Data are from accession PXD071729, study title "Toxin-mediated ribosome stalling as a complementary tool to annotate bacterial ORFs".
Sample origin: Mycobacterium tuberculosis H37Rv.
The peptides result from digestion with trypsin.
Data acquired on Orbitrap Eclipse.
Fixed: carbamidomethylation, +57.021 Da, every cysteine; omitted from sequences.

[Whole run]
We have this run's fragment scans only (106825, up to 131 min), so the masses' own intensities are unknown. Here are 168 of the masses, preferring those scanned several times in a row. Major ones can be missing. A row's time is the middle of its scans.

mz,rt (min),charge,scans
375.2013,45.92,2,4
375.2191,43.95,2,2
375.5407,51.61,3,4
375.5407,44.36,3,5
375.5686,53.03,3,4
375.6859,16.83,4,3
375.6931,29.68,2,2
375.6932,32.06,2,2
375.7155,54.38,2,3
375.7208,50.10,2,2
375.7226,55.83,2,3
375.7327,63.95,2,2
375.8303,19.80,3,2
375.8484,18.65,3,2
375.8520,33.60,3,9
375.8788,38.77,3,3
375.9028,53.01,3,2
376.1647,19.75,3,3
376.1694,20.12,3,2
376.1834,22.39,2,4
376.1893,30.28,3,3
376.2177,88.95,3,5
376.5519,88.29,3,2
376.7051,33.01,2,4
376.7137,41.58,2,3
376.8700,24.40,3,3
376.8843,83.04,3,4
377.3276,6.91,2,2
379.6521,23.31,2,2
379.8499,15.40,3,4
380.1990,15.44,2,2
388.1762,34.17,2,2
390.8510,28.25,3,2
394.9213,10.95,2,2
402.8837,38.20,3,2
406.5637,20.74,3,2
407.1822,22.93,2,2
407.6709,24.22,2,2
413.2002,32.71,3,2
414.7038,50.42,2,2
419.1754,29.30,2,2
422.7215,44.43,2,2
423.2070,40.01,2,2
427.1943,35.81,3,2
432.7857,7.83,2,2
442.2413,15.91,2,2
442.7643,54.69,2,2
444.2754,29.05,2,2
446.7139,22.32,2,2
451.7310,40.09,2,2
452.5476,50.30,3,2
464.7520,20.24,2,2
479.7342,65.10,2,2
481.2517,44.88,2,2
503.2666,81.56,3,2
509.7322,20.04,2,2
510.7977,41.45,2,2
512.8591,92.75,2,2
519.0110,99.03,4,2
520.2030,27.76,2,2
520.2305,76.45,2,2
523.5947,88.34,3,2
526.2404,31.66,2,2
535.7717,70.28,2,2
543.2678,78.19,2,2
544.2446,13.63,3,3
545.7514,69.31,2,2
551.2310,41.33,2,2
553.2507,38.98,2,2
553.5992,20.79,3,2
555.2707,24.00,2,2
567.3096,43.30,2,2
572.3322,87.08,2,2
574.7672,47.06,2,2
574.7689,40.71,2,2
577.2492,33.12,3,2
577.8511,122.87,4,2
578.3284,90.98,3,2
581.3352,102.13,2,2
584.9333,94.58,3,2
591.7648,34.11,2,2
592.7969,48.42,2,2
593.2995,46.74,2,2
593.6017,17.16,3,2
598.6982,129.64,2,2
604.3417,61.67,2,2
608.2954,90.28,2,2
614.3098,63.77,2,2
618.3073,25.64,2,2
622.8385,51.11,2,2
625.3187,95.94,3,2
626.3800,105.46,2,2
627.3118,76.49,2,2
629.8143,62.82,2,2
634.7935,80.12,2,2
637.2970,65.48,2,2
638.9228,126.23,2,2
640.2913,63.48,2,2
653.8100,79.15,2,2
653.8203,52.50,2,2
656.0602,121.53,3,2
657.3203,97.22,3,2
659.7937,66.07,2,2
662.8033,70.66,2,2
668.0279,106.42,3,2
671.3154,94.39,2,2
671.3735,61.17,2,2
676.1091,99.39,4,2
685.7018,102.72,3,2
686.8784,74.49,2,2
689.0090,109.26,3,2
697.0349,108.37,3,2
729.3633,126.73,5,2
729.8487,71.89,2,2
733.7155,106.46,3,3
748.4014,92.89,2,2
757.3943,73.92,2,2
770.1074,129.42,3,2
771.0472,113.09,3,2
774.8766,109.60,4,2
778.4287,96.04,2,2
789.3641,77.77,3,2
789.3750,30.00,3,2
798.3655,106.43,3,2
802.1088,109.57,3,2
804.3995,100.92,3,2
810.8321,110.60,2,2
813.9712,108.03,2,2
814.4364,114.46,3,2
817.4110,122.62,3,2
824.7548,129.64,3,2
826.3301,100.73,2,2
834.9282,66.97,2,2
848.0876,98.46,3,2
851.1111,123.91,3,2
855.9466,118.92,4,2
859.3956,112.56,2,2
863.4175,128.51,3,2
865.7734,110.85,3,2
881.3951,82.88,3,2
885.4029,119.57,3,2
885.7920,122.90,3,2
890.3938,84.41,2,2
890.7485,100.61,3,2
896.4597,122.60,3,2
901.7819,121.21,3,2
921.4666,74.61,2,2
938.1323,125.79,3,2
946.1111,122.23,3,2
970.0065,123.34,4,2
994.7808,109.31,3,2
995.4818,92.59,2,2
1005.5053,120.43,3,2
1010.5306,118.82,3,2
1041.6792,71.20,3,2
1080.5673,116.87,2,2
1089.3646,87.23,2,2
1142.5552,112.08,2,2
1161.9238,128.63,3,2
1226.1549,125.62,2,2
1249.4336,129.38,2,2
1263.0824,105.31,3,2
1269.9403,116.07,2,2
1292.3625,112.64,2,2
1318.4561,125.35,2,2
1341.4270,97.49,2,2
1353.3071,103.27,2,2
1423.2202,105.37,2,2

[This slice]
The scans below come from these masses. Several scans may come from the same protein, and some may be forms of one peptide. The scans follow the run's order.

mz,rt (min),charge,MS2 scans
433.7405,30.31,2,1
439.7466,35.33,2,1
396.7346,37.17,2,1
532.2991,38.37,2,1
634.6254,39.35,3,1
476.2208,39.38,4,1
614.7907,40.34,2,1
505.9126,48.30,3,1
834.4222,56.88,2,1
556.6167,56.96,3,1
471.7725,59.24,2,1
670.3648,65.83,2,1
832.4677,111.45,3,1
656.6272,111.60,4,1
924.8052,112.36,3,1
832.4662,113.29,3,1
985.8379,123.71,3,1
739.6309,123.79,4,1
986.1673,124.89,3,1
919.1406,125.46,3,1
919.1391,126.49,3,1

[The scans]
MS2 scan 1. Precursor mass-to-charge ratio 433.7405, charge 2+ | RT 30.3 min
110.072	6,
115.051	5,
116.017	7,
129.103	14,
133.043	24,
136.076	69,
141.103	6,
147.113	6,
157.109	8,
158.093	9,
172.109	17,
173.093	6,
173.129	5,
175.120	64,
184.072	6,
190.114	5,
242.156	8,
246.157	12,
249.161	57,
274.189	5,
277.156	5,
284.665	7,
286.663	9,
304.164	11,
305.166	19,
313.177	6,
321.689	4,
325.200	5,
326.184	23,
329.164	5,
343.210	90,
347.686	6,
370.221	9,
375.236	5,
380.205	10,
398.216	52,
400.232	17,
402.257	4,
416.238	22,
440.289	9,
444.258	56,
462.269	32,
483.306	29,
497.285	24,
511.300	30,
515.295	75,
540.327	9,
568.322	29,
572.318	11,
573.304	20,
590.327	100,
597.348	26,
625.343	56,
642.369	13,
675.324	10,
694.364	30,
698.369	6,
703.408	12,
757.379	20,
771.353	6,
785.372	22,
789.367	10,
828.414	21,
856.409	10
Match: YIQSTVR [very strong]
Protein: Probable conserved Mce associated transmembrane protein (Rv0176, O07420)
Fragment annotation:
175.120  y1
274.189  y2
375.236  y3
462.269  y4
590.327  y5
703.408  y6
277.156  b2
157.109  y1-H2O
158.093  y1-NH3
444.258  y4-H2O
572.318  y5-H2O
573.304  y5-NH3
286.663  y5-H2O++
249.161  a2
136.076  immonium Y
Likely co-fragmented peptide: RPGSIGGCATPAR (3+), giving y2 246.157, y3 343.210, b4 398.216, b5 511.300, y5 515.295, b6 568.322, b7 625.343, y6 675.324, b8 785.372, y8 789.367, b9 856.409

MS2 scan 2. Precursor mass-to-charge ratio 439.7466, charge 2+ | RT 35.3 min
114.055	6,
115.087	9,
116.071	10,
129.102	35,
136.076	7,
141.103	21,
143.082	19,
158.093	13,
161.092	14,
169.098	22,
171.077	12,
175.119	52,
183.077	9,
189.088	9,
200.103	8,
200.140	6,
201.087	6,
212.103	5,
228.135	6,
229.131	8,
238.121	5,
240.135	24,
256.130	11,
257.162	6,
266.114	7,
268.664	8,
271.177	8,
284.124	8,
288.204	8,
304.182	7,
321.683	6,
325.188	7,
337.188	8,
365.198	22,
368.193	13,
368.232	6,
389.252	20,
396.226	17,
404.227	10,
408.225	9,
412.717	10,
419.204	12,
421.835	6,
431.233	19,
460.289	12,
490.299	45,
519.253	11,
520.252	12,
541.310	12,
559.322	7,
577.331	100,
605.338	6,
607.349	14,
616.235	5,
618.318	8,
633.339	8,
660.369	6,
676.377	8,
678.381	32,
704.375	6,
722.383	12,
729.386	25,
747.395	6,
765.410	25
Match: RFDTIAR [very strong]
Protein: Probable endonuclease 4 (end, P9WQ13)
Fragment annotation:
175.119  y1
460.289  y4
722.383  y6
419.204  b3
520.252  b4
633.339  b5
704.375  b6
158.093  y1-NH3
229.131  y2-NH3
605.338  a5
676.377  a6
431.233  precursor-NH3++

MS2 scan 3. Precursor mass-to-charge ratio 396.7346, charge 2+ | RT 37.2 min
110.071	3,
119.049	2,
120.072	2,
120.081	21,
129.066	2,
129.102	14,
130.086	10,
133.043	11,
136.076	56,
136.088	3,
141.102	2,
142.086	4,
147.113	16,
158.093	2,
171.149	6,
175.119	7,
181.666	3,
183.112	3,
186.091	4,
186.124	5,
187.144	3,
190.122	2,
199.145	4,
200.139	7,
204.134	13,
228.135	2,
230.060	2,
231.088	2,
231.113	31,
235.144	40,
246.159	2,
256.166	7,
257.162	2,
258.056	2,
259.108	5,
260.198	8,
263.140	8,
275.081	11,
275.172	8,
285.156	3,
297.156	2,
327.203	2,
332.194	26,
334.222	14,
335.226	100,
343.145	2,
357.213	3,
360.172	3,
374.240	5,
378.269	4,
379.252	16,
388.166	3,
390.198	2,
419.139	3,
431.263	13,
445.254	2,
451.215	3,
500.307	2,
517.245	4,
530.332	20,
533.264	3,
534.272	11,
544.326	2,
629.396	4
Match: YVVVGAGK [very strong]
Protein: Uncharacterized protein Rv2000 (Rv2000, P9WLN7)
Fragment annotation:
147.113  y1
204.134  y2
275.172  y3
332.194  y4
431.263  y5
530.332  y6
629.396  y7
263.140  b2
129.102  y1-H2O
130.086  y1-NH3
186.124  y2-H2O
257.162  y3-H2O
235.144  a2
228.135  int VGA
256.166  int VVG
285.156  int VGAG
327.203  int VVGA
136.076  immonium Y

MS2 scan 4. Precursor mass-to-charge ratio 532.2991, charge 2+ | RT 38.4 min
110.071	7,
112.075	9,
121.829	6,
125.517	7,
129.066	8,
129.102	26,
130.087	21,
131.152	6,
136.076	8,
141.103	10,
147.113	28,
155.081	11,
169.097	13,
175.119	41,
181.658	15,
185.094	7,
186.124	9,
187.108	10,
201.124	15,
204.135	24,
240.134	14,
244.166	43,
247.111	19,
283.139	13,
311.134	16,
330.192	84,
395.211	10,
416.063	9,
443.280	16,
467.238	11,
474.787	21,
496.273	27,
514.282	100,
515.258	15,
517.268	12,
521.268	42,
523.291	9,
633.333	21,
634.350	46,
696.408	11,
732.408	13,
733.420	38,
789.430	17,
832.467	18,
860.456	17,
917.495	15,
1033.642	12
Match: DRYVVVGAGK [very strong]
Protein: Uncharacterized protein Rv2000 (Rv2000, P9WLN7)
Fragment annotation:
147.113  y1
204.135  y2
474.787  y9++
633.333  b5
732.408  b6
789.430  b7
395.211  b7++
860.456  b8
917.495  b9
129.102  y1-H2O
130.087  y1-NH3
186.124  y2-H2O
187.108  y2-NH3
832.467  a8
523.291  precursor-H2O++
136.076  immonium Y

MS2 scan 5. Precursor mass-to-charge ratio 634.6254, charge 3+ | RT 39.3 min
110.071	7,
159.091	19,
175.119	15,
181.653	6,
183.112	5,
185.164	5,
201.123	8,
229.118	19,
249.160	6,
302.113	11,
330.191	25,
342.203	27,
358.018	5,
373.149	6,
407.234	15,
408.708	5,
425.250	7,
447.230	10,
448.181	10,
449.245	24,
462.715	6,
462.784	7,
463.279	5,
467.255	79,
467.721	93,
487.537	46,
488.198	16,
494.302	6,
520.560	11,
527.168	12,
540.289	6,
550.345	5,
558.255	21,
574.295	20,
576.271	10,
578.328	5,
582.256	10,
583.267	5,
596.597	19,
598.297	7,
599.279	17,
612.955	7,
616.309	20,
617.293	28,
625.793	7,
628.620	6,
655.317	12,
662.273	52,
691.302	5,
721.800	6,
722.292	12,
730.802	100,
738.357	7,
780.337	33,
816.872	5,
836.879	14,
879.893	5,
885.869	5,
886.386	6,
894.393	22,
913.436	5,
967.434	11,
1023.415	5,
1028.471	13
Match: IDLVHCNDSRDEAGSGR at M+1 [very strong]
Protein: Probable endonuclease 4 (end, P9WQ13)
Fragment annotation:
175.119  y1
447.230  y5
576.271  y6
691.302  y7
467.721  y9++
582.256  y11++
662.273  y12++
730.802  y13++
780.337  y14++
520.560  y14+++
836.879  y15++
558.255  y15+++
894.393  y16++
596.597  y16+++
229.118  b2
342.203  b3
578.328  b5
738.357  b6
967.434  b8
721.800  y13-H2O++
722.292  y13-NH3++
201.123  a2
628.620  precursor-NH3+++
527.168  int HCND
110.071  immonium H

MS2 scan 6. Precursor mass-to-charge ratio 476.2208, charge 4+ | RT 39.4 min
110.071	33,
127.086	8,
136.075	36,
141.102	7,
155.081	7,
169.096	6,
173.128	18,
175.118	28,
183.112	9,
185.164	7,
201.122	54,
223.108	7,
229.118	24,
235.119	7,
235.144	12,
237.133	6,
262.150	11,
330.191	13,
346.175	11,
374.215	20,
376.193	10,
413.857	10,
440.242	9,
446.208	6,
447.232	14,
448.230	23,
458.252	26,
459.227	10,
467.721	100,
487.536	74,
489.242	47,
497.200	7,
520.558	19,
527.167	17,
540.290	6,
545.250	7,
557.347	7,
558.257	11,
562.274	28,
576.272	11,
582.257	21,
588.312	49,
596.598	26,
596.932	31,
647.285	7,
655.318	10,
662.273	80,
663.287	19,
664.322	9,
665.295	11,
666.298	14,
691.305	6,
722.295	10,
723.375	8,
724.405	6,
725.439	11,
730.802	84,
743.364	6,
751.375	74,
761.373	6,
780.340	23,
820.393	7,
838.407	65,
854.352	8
Match: IDLVHCNDSRDEAGSGR at M+1 [very strong]
Protein: Probable endonuclease 4 (end, P9WQ13)
Fragment annotation:
175.118  y1
376.193  y4
447.232  y5
576.272  y6
691.305  y7
467.721  y9++
582.257  y11++
662.273  y12++
730.802  y13++
487.536  y13+++
780.340  y14++
520.558  y14+++
558.257  y15+++
596.598  y16+++
229.118  b2
722.295  y13-NH3++
201.122  a2
237.133  int VH
527.167  int HCND
110.071  immonium H
596.932  y16+++ isotope

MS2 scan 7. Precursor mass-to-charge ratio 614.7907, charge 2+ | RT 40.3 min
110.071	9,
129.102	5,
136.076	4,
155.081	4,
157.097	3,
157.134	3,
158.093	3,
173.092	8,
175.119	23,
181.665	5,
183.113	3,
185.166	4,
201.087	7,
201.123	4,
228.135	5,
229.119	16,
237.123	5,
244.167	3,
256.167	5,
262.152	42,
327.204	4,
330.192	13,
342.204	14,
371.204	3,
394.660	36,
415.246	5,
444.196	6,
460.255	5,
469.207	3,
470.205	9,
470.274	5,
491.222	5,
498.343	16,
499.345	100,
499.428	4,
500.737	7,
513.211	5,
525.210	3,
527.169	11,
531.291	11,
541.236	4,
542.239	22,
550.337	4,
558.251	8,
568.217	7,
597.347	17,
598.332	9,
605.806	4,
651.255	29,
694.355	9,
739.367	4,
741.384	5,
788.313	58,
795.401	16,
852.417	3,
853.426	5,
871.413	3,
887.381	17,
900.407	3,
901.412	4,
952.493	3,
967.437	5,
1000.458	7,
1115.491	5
Match: IDLVHCNDSR [very strong]
Protein: Probable endonuclease 4 (end, P9WQ13)
Fragment annotation:
175.119  y1
262.152  y2
491.222  y4
651.255  y5
788.313  y6
394.660  y6++
887.381  y7
444.196  y7++
1000.458  y8
500.737  y8++
1115.491  y9
558.251  y9++
229.119  b2
342.204  b3
967.437  b8
158.093  y1-NH3
201.123  a2
527.169  int HCND
110.071  immonium H

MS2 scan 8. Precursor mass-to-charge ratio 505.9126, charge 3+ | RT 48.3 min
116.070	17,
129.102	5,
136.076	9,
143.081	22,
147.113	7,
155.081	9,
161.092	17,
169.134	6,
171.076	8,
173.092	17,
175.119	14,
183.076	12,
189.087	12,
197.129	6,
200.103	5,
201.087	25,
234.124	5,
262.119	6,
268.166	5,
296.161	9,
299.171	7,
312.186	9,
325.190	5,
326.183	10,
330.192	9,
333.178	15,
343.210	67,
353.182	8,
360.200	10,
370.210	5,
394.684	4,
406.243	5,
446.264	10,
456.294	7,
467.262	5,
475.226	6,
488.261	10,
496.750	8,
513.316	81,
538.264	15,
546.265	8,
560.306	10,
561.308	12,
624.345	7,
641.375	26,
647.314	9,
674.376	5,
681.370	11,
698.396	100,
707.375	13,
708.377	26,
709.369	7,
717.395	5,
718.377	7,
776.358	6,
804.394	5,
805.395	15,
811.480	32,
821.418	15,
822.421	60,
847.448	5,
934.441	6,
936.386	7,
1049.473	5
Match: AAGAPVICETADQGR [strong]
Protein: Probable endonuclease 4 (end, P9WQ13)
Fragment annotation:
175.119  y1
360.200  y3
475.226  y4
546.265  y5
647.314  y6
776.358  y7
936.386  y8
1049.473  y9
143.081  b2
200.103  b3
467.262  b6
Likely co-fragmented peptide: STNFNLGEK (2+), giving y1 147.113, b2 189.087, y3 333.178, y4 446.264, y5 560.306, y6 707.375, y7 821.418

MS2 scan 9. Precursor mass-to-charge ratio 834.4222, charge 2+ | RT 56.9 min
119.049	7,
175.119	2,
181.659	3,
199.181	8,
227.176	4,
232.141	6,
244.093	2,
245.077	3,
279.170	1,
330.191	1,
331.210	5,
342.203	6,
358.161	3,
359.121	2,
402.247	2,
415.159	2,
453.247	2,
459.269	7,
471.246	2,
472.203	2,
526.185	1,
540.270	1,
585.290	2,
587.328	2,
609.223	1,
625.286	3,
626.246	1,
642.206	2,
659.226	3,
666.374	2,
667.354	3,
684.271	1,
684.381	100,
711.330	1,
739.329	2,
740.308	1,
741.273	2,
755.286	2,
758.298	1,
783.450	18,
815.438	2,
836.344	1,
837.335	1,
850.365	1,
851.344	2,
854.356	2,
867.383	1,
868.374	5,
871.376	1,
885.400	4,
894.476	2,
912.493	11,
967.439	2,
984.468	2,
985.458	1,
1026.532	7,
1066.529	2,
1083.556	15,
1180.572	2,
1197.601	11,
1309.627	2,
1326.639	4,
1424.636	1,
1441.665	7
Match: ILDENGNEVPQGAVGR [very strong]
Protein: Long-chain-fatty-acid--CoA ligase FadD13 (fadD2, P95227)
Fragment annotation:
175.119  y1
232.141  y2
331.210  y3
402.247  y4
459.269  y5
587.328  y6
684.381  y7
783.450  y8
912.493  y9
1026.532  y10
1083.556  y11
1197.601  y12
1326.639  y13
1441.665  y14
227.176  b2
342.203  b3
471.246  b4
585.290  b5
885.400  b8
984.468  b9
667.354  y7-NH3
894.476  y9-H2O
1066.529  y11-NH3
1180.572  y12-NH3
1309.627  y13-NH3
1424.636  y14-NH3
625.286  b6-NH3
739.329  b7-NH3
867.383  b8-H2O
868.374  b8-NH3
967.439  b9-NH3
199.181  a2
244.093  int EN
245.077  int DE
358.161  int LDE
359.121  int DEN
415.159  int ENGN
453.247  int PQGAV
472.203  int LDEN

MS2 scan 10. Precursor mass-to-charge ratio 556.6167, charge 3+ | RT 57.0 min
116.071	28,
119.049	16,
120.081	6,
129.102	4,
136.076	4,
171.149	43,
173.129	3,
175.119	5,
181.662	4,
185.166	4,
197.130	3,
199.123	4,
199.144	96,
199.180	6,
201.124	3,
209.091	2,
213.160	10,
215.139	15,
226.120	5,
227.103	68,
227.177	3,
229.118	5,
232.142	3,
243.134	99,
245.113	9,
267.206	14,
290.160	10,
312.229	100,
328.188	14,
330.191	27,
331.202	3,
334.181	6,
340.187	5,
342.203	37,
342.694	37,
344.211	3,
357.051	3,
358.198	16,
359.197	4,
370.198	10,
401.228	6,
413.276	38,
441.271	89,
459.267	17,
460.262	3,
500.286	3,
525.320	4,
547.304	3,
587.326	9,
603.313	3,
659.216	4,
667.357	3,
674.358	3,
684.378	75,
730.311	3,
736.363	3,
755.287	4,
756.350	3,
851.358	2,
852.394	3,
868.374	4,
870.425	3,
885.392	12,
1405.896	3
The same neutral mass as scan 9, in a different charge state and at about the same time. Shared peaks include scan 9's b2, b3, b8, y1, y2, y5, y6 and y7.
Match: ILDENGNEVPQGAVGR [very strong]
Protein: Long-chain-fatty-acid--CoA ligase FadD13 (fadD2, P95227)
Fragment annotation:
175.119  y1
232.142  y2
459.267  y5
587.326  y6
684.378  y7
342.694  y7++
227.177  b2
342.203  b3
756.350  b7
885.392  b8
667.357  y7-NH3
334.181  y7-NH3++
868.374  b8-NH3
199.180  a2

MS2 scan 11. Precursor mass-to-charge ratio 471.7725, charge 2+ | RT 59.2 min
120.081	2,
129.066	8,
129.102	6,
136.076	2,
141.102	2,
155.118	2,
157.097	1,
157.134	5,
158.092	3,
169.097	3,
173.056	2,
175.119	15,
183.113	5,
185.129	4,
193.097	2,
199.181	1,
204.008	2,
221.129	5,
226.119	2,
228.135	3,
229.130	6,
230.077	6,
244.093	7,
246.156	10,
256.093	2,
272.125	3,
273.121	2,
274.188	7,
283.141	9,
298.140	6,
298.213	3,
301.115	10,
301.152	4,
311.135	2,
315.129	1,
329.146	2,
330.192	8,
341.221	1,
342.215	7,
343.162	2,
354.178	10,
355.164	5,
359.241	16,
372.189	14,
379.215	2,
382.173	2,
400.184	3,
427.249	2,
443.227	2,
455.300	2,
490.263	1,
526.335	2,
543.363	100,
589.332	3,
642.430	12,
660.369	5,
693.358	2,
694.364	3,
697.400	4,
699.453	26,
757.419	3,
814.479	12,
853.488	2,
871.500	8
Match: AGDGVAILAR [very strong]
Protein: Long-chain-fatty-acid--CoA ligase FadD13 (fadD2, P95227)
Fragment annotation:
175.119  y1
246.156  y2
359.241  y3
543.363  y5
642.430  y6
699.453  y7
814.479  y8
871.500  y9
129.066  b2
244.093  b3
301.115  b4
400.184  b5
158.092  y1-NH3
229.130  y2-NH3
342.215  y3-NH3
455.300  y4-NH3
526.335  y5-NH3
853.488  y9-H2O
427.249  y9-H2O++
382.173  b5-H2O
273.121  a4
372.189  a5
129.102  int GV-CO
157.097  int GV
157.134  int AI-CO
173.056  int GD
185.129  int AI
228.135  int GVA
230.077  int GDG
272.125  int DGV
298.213  int AIL
329.146  int GDGV
341.221  int GVAI
343.162  int DGVA

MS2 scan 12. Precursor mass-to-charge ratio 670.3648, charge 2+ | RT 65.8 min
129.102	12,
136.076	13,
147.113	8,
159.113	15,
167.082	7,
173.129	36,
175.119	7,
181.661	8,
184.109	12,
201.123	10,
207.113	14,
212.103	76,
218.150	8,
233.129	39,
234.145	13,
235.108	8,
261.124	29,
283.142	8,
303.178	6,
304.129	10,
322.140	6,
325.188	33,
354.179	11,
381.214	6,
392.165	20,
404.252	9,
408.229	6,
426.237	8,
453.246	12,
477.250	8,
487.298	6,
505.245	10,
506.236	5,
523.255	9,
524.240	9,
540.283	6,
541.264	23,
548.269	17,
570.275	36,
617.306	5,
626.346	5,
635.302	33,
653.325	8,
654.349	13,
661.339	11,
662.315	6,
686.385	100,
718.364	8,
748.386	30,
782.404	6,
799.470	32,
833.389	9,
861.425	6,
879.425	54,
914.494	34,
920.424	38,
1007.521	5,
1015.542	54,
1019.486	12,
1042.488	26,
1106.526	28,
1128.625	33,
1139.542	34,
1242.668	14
Match: PNLTDLPGQAVSK [very strong]
Protein: Long-chain-fatty-acid--CoA ligase FadD13 (fadD2, P95227)
Fragment annotation:
147.113  y1
234.145  y2
404.252  y4
686.385  y7
799.470  y8
914.494  y9
1015.542  y10
1128.625  y11
1242.668  y12
212.103  b2
325.188  b3
426.237  b4
541.264  b5
654.349  b6
1007.521  b10
129.102  y1-H2O
408.229  b4-H2O
523.255  b5-H2O
524.240  b5-NH3
184.109  a2
283.142  int PGQ
354.179  int PGQA
453.246  int PGQAV
540.283  int PGQAVS

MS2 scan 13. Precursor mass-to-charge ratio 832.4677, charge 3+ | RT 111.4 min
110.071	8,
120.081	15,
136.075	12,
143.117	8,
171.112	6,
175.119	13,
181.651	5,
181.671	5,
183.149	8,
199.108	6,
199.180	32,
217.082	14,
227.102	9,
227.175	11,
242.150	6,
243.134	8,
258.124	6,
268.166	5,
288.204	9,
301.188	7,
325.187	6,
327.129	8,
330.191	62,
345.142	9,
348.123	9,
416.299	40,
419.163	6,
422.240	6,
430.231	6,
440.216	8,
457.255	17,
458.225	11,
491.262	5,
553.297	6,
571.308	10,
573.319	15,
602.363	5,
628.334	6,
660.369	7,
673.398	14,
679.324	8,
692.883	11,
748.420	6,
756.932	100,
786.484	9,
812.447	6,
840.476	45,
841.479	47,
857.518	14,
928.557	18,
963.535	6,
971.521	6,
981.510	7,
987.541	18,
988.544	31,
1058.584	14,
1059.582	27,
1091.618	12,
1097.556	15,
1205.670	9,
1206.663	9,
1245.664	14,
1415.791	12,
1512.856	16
Match: IIESGAIGLEPPLNYAALAADIRK [very strong]
Protein: Long-chain-fatty-acid--CoA ligase FadD13 (fadD2, P95227)
Fragment annotation:
416.299  y3
602.363  y5
673.398  y6
786.484  y7
857.518  y8
928.557  y9
1091.618  y10
1205.670  y11
1415.791  y13
1512.856  y14
756.932  y14++
227.175  b2
571.308  b6
748.420  y14-NH3++
812.447  y15-H2O++
553.297  b6-H2O
199.180  a2
242.150  int GAI
325.187  int PLN
345.142  int ESGA
422.240  int PPLN
136.075  immonium Y
1206.663  y11 isotope
Likely co-fragmented peptide: SEMAWAFPAVPMVAR (2+), giving y1 175.119, b2 217.082, b3 348.123, b4 419.163, y5 573.319, y8 840.476, y9 987.541, y10 1058.584

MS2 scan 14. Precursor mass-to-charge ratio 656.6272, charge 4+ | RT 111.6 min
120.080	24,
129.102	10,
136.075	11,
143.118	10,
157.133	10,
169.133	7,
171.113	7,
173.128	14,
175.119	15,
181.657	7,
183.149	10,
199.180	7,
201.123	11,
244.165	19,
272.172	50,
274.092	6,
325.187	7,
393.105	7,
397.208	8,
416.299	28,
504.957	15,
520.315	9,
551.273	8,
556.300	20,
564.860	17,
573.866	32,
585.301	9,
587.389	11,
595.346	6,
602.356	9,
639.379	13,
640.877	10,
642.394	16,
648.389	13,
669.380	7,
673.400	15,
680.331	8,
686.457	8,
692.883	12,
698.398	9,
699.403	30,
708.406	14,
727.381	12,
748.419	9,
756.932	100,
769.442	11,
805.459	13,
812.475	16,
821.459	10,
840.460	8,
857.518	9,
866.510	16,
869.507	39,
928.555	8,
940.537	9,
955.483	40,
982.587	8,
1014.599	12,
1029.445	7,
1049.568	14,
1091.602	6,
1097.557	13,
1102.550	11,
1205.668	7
Compared with scan 13, this peptide measures about 128.10 Da heavier. The peaks in common include scan 13's y3, y5, y6, y8, y9, y10, y11 and y14++. Moved by the same mass: scan 13's b6 to 699.403 (b7 here).
Match: KIIESGAIGLEPPLNYAALAADIRK [very strong]
Protein: Long-chain-fatty-acid--CoA ligase FadD13 (fadD2, P95227)
Fragment annotation:
416.299  y3
602.356  y5
673.400  y6
857.518  y8
928.555  y9
1091.602  y10
1205.668  y11
708.406  y13++
756.932  y14++
504.957  y14+++
821.459  y15++
699.403  b7
812.475  b8
869.507  b9
982.587  b10
129.102  y1-H2O
748.419  y14-NH3++
169.133  b3-H2O++
325.187  int PLN
397.208  int GLEP
585.301  int PPLNY
136.075  immonium Y

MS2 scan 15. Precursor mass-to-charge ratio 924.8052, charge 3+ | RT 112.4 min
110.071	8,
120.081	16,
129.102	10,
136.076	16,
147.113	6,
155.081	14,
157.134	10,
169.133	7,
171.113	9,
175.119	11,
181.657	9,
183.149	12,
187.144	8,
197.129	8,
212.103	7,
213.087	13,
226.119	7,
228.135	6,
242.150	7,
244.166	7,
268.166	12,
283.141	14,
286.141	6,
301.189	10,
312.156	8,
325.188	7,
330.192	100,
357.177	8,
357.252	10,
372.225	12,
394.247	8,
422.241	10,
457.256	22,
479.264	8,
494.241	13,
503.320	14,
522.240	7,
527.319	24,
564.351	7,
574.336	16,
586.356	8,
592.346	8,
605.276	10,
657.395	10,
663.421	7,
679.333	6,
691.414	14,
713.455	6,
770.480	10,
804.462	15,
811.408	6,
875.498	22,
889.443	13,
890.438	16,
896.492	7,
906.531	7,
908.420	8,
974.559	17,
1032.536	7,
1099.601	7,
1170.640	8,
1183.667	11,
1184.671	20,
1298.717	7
Match: ALGDLGPVIYNM[Oxidation]YGSTEVAFATIAGPK at M+1 [strong]
Protein: Long-chain-fatty-acid--CoA ligase FadD13 (fadD2, P95227)
Fragment annotation:
147.113  y1
244.166  y2
301.189  y3
372.225  y4
586.356  y6
657.395  y7
804.462  y8
875.498  y9
974.559  y10
242.150  b3
357.177  b4
129.102  y1-H2O
157.134  a2
226.119  int AGP
268.166  int LGP
286.141  int LGD
120.081  immonium F
136.076  immonium Y

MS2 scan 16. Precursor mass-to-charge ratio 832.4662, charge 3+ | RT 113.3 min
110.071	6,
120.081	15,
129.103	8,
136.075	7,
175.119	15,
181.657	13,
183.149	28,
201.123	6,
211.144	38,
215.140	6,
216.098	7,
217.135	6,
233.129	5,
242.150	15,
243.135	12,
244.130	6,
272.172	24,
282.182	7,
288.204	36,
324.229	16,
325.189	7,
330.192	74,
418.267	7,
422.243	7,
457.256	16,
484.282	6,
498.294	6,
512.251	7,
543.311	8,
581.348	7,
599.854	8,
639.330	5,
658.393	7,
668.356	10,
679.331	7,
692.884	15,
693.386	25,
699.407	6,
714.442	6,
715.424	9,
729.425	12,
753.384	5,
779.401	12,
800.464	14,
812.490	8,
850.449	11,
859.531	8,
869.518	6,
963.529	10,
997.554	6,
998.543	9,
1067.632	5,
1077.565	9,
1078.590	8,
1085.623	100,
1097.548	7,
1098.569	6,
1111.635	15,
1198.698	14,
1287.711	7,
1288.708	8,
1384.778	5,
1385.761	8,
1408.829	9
Compared with scan 14, the neutral mass is about 128.10 Da lighter. Recurring here: that scan's b7, b8 and b9. Moved by the same mass, divided by the ion's charge: scan 14's y3 to 288.204 (y2 here), y8 to 729.425 (y7 here), y9 to 800.464 (y8 here), y11 to 1077.565 (y10 here), y14++ to 692.884 (y13++ here).
Match: KIIESGAIGLEPPLNYAALAADIR [very strong]
Protein: Long-chain-fatty-acid--CoA ligase FadD13 (fadD2, P95227)
Fragment annotation:
175.119  y1
288.204  y2
658.393  y6
729.425  y7
800.464  y8
963.529  y9
1077.565  y10
1287.711  y12
1384.778  y13
692.884  y13++
699.407  b7
812.490  b8
869.518  b9
1111.635  b11
997.554  y20-H2O++
1288.708  b13-NH3
216.098  int SGA
242.150  int GAI
325.189  int PLN
422.243  int PPLN
136.075  immonium Y
693.386  y13++ isotope

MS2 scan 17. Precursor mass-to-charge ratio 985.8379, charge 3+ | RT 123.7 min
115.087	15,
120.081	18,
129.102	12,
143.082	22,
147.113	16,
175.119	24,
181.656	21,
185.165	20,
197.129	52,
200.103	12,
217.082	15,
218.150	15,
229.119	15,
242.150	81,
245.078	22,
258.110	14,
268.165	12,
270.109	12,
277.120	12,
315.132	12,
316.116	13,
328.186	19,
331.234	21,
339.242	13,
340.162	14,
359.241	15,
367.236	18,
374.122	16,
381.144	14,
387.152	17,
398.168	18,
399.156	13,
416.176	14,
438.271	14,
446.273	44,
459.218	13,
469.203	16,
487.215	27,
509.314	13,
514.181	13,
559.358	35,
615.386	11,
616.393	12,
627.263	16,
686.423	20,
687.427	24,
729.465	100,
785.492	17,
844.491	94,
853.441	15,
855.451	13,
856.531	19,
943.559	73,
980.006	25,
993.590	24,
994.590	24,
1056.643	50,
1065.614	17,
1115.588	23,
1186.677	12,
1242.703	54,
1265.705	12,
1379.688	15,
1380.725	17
Match: AAVIDEEGTLTFSELDEAAHAVANGLLAK [strong]
Protein: Long-chain-fatty-acid--CoA ligase FadD13 (fadD2, P95227)
Fragment annotation:
147.113  y1
218.150  y2
331.234  y3
615.386  y6
686.423  y7
785.492  y8
856.531  y9
993.590  y10
143.082  b2
242.150  b3
129.102  y1-H2O
115.087  a2
120.081  immonium F
994.590  y10 isotope

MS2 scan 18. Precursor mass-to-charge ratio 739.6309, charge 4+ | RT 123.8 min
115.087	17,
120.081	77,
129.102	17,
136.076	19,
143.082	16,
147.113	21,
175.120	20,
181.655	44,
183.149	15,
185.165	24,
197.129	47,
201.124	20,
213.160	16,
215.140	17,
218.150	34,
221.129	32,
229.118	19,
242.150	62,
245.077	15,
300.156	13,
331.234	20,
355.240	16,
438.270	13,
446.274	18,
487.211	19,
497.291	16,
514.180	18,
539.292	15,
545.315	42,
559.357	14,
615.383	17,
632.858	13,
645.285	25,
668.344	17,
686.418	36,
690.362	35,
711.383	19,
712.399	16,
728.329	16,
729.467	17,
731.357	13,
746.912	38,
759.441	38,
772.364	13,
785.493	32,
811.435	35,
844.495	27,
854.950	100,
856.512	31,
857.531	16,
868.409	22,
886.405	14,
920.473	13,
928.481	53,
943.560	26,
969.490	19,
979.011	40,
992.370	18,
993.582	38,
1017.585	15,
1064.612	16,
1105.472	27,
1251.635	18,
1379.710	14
Same neutral mass as scan 17, in a different charge state and at about the same time. Shared peaks include scan 17's y1, y2, y3, y6, y7, y8, y9 and y10.
Match: AAVIDEEGTLTFSELDEAAHAVANGLLAK [very strong]
Protein: Long-chain-fatty-acid--CoA ligase FadD13 (fadD2, P95227)
Fragment annotation:
147.113  y1
218.150  y2
331.234  y3
615.383  y6
686.418  y7
785.493  y8
856.512  y9
993.582  y10
497.291  y10++
1064.612  y11
632.858  y13++
1379.710  y14
690.362  y14++
746.912  y15++
811.435  y16++
854.950  y17++
928.481  y18++
979.011  y19++
143.082  b2
242.150  b3
355.240  b4
886.405  b9
129.102  y1-H2O
201.124  y2-NH3
868.409  b9-H2O
115.087  a2
185.165  int VI-CO
197.129  int TL-H2O
213.160  int VI
215.140  int TL
229.118  int ID
245.077  int DE
120.081  immonium F

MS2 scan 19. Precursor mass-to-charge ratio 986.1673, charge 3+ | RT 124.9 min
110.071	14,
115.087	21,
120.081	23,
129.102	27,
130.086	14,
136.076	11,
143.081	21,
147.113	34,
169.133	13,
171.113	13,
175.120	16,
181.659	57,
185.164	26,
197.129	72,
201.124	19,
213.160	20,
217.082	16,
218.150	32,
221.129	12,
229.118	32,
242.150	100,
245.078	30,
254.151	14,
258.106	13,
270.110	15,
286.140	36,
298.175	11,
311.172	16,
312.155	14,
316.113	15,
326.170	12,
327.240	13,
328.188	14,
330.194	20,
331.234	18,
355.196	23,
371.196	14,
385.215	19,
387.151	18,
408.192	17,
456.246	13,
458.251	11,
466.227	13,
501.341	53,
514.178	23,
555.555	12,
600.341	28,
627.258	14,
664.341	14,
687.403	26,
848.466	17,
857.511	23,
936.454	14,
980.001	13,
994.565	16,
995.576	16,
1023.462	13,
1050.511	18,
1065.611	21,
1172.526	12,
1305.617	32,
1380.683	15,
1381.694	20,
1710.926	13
Relative to scan 18, the neutral mass is about 0.99 Da heavier. Shared peaks include scan 18's b2, b3, y1, y2 and y3. Moved by the same mass: that scan's y7 to 687.403, y9 to 857.511, y10 to 994.565, y11 to 1065.611.
Match: AAVIDEEGTLTFSELDEAAHAVAN[Deamidated]GLLAK [strong]
Protein: Long-chain-fatty-acid--CoA ligase FadD13 (fadD2, P95227)
Fragment annotation:
147.113  y1
218.150  y2
331.234  y3
501.341  y5
687.403  y7
857.511  y9
994.565  y10
1065.611  y11
143.081  b2
242.150  b3
129.102  y1-H2O
130.086  y1-NH3
201.124  y2-NH3
115.087  a2
286.140  int VAN[Deamidated]
316.113  int EEG
328.188  int VID
387.151  int DEAA
110.071  immonium H
120.081  immonium F
995.576  y10 isotope

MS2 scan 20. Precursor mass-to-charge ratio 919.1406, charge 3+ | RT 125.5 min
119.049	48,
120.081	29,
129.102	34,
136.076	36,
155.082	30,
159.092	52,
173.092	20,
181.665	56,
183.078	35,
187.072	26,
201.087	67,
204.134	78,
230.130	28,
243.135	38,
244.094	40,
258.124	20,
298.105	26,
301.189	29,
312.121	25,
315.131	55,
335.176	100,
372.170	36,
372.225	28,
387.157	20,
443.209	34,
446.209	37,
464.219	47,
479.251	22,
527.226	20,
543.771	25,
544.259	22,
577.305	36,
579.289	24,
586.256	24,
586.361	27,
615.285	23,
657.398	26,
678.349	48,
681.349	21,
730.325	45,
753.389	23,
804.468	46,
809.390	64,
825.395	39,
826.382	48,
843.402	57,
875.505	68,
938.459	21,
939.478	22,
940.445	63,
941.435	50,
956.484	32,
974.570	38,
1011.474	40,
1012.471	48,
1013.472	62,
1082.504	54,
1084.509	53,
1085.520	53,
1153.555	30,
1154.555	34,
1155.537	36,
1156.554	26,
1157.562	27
Match: ALGDLGPVIYNMYGSTEVAFATIAGPK [strong]
Protein: Long-chain-fatty-acid--CoA ligase FadD13 (fadD2, P95227)
Fragment annotation:
301.189  y3
372.225  y4
586.361  y6
657.398  y7
804.468  y8
875.505  y9
974.570  y10
129.102  y1-H2O
120.081  immonium F
136.076  immonium Y
Likely co-fragmented peptide: WANATADLLEAEADQAAAMMTLEMGK (3+), giving y2 204.134, b2 258.124, y3 335.176, b3 372.170, b4 443.209, y4 464.219, b5 544.259, y5 577.305, b7 730.325, b8 843.402, y9 1011.474, y11 1153.555

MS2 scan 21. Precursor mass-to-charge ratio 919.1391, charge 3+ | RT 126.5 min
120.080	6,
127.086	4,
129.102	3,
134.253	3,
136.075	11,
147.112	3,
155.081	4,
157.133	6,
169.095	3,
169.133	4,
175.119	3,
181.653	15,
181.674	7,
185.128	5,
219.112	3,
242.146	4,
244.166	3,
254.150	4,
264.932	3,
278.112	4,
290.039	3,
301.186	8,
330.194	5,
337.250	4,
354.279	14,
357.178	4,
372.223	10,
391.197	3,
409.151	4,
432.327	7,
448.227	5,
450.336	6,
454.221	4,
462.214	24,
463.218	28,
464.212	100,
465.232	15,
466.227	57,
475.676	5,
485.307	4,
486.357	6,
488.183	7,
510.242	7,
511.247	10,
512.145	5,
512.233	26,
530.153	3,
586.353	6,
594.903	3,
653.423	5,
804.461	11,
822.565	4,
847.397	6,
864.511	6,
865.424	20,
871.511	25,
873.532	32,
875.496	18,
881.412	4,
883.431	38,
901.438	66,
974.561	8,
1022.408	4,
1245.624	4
Same precursor as scan 20. The peaks in common include that scan's y3, y4, y6, y8, y9 and y10.
Match: ALGDLGPVIYNMYGSTEVAFATIAGPK [strong]
Protein: Long-chain-fatty-acid--CoA ligase FadD13 (fadD2, P95227)
Fragment annotation:
147.112  y1
244.166  y2
301.186  y3
372.223  y4
485.307  y5
586.353  y6
804.461  y8
875.496  y9
974.561  y10
185.128  b2
242.146  b3
357.178  b4
129.102  y1-H2O
157.133  a2
120.080  immonium F
136.075  immonium Y

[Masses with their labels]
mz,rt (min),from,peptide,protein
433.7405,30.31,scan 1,YIQSTVR,Probable conserved Mce associated transmembrane protein (O07420)
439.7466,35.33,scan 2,RFDTIAR,end
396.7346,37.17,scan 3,YVVVGAGK,Rv2000
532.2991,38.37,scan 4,DRYVVVGAGK,Rv2000
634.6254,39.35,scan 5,IDLVHCNDSRDEAGSGR at M+1,end
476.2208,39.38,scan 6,IDLVHCNDSRDEAGSGR at M+1,end
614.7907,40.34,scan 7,IDLVHCNDSR,end
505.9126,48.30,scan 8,AAGAPVICETADQGR,end
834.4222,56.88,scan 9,ILDENGNEVPQGAVGR,fadD2
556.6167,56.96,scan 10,ILDENGNEVPQGAVGR,fadD2
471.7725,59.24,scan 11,AGDGVAILAR,fadD2
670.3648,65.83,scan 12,PNLTDLPGQAVSK,fadD2
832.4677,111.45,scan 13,IIESGAIGLEPPLNYAALAADIRK,fadD2
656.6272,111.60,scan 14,KIIESGAIGLEPPLNYAALAADIRK,fadD2
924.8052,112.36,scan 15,ALGDLGPVIYNM[Oxidation]YGSTEVAFATIAGPK at M+1,fadD2
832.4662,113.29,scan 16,KIIESGAIGLEPPLNYAALAADIR,fadD2
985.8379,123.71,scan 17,AAVIDEEGTLTFSELDEAAHAVANGLLAK,fadD2
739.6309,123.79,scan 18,AAVIDEEGTLTFSELDEAAHAVANGLLAK,fadD2
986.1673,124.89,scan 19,AAVIDEEGTLTFSELDEAAHAVAN[Deamidated]GLLAK,fadD2
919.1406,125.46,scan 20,ALGDLGPVIYNMYGSTEVAFATIAGPK,fadD2
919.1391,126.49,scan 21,ALGDLGPVIYNMYGSTEVAFATIAGPK,fadD2

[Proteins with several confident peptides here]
- Scans 2, 5, 6, 7 and 8: 4 peptides of Probable endonuclease 4 (end, P9WQ13). These scans cover residues 141-147, 187-203 and 225-239 of its 252 residues.
- Scans 3 and 4: 2 peptides of Uncharacterized protein Rv2000 (Rv2000, P9WLN7). These scans cover residues 247-256 of its 537 residues.
- Scans 9, 10, 11, 12, 13, 14, 15, 16, 17, 18, 19, 20 and 21: 8 peptides of Long-chain-fatty-acid--CoA ligase FadD13 (fadD2, P95227). These scans cover residues 2-14, 35-59, 78-106, 110-119, 355-381 and 401-416 of its 560 residues.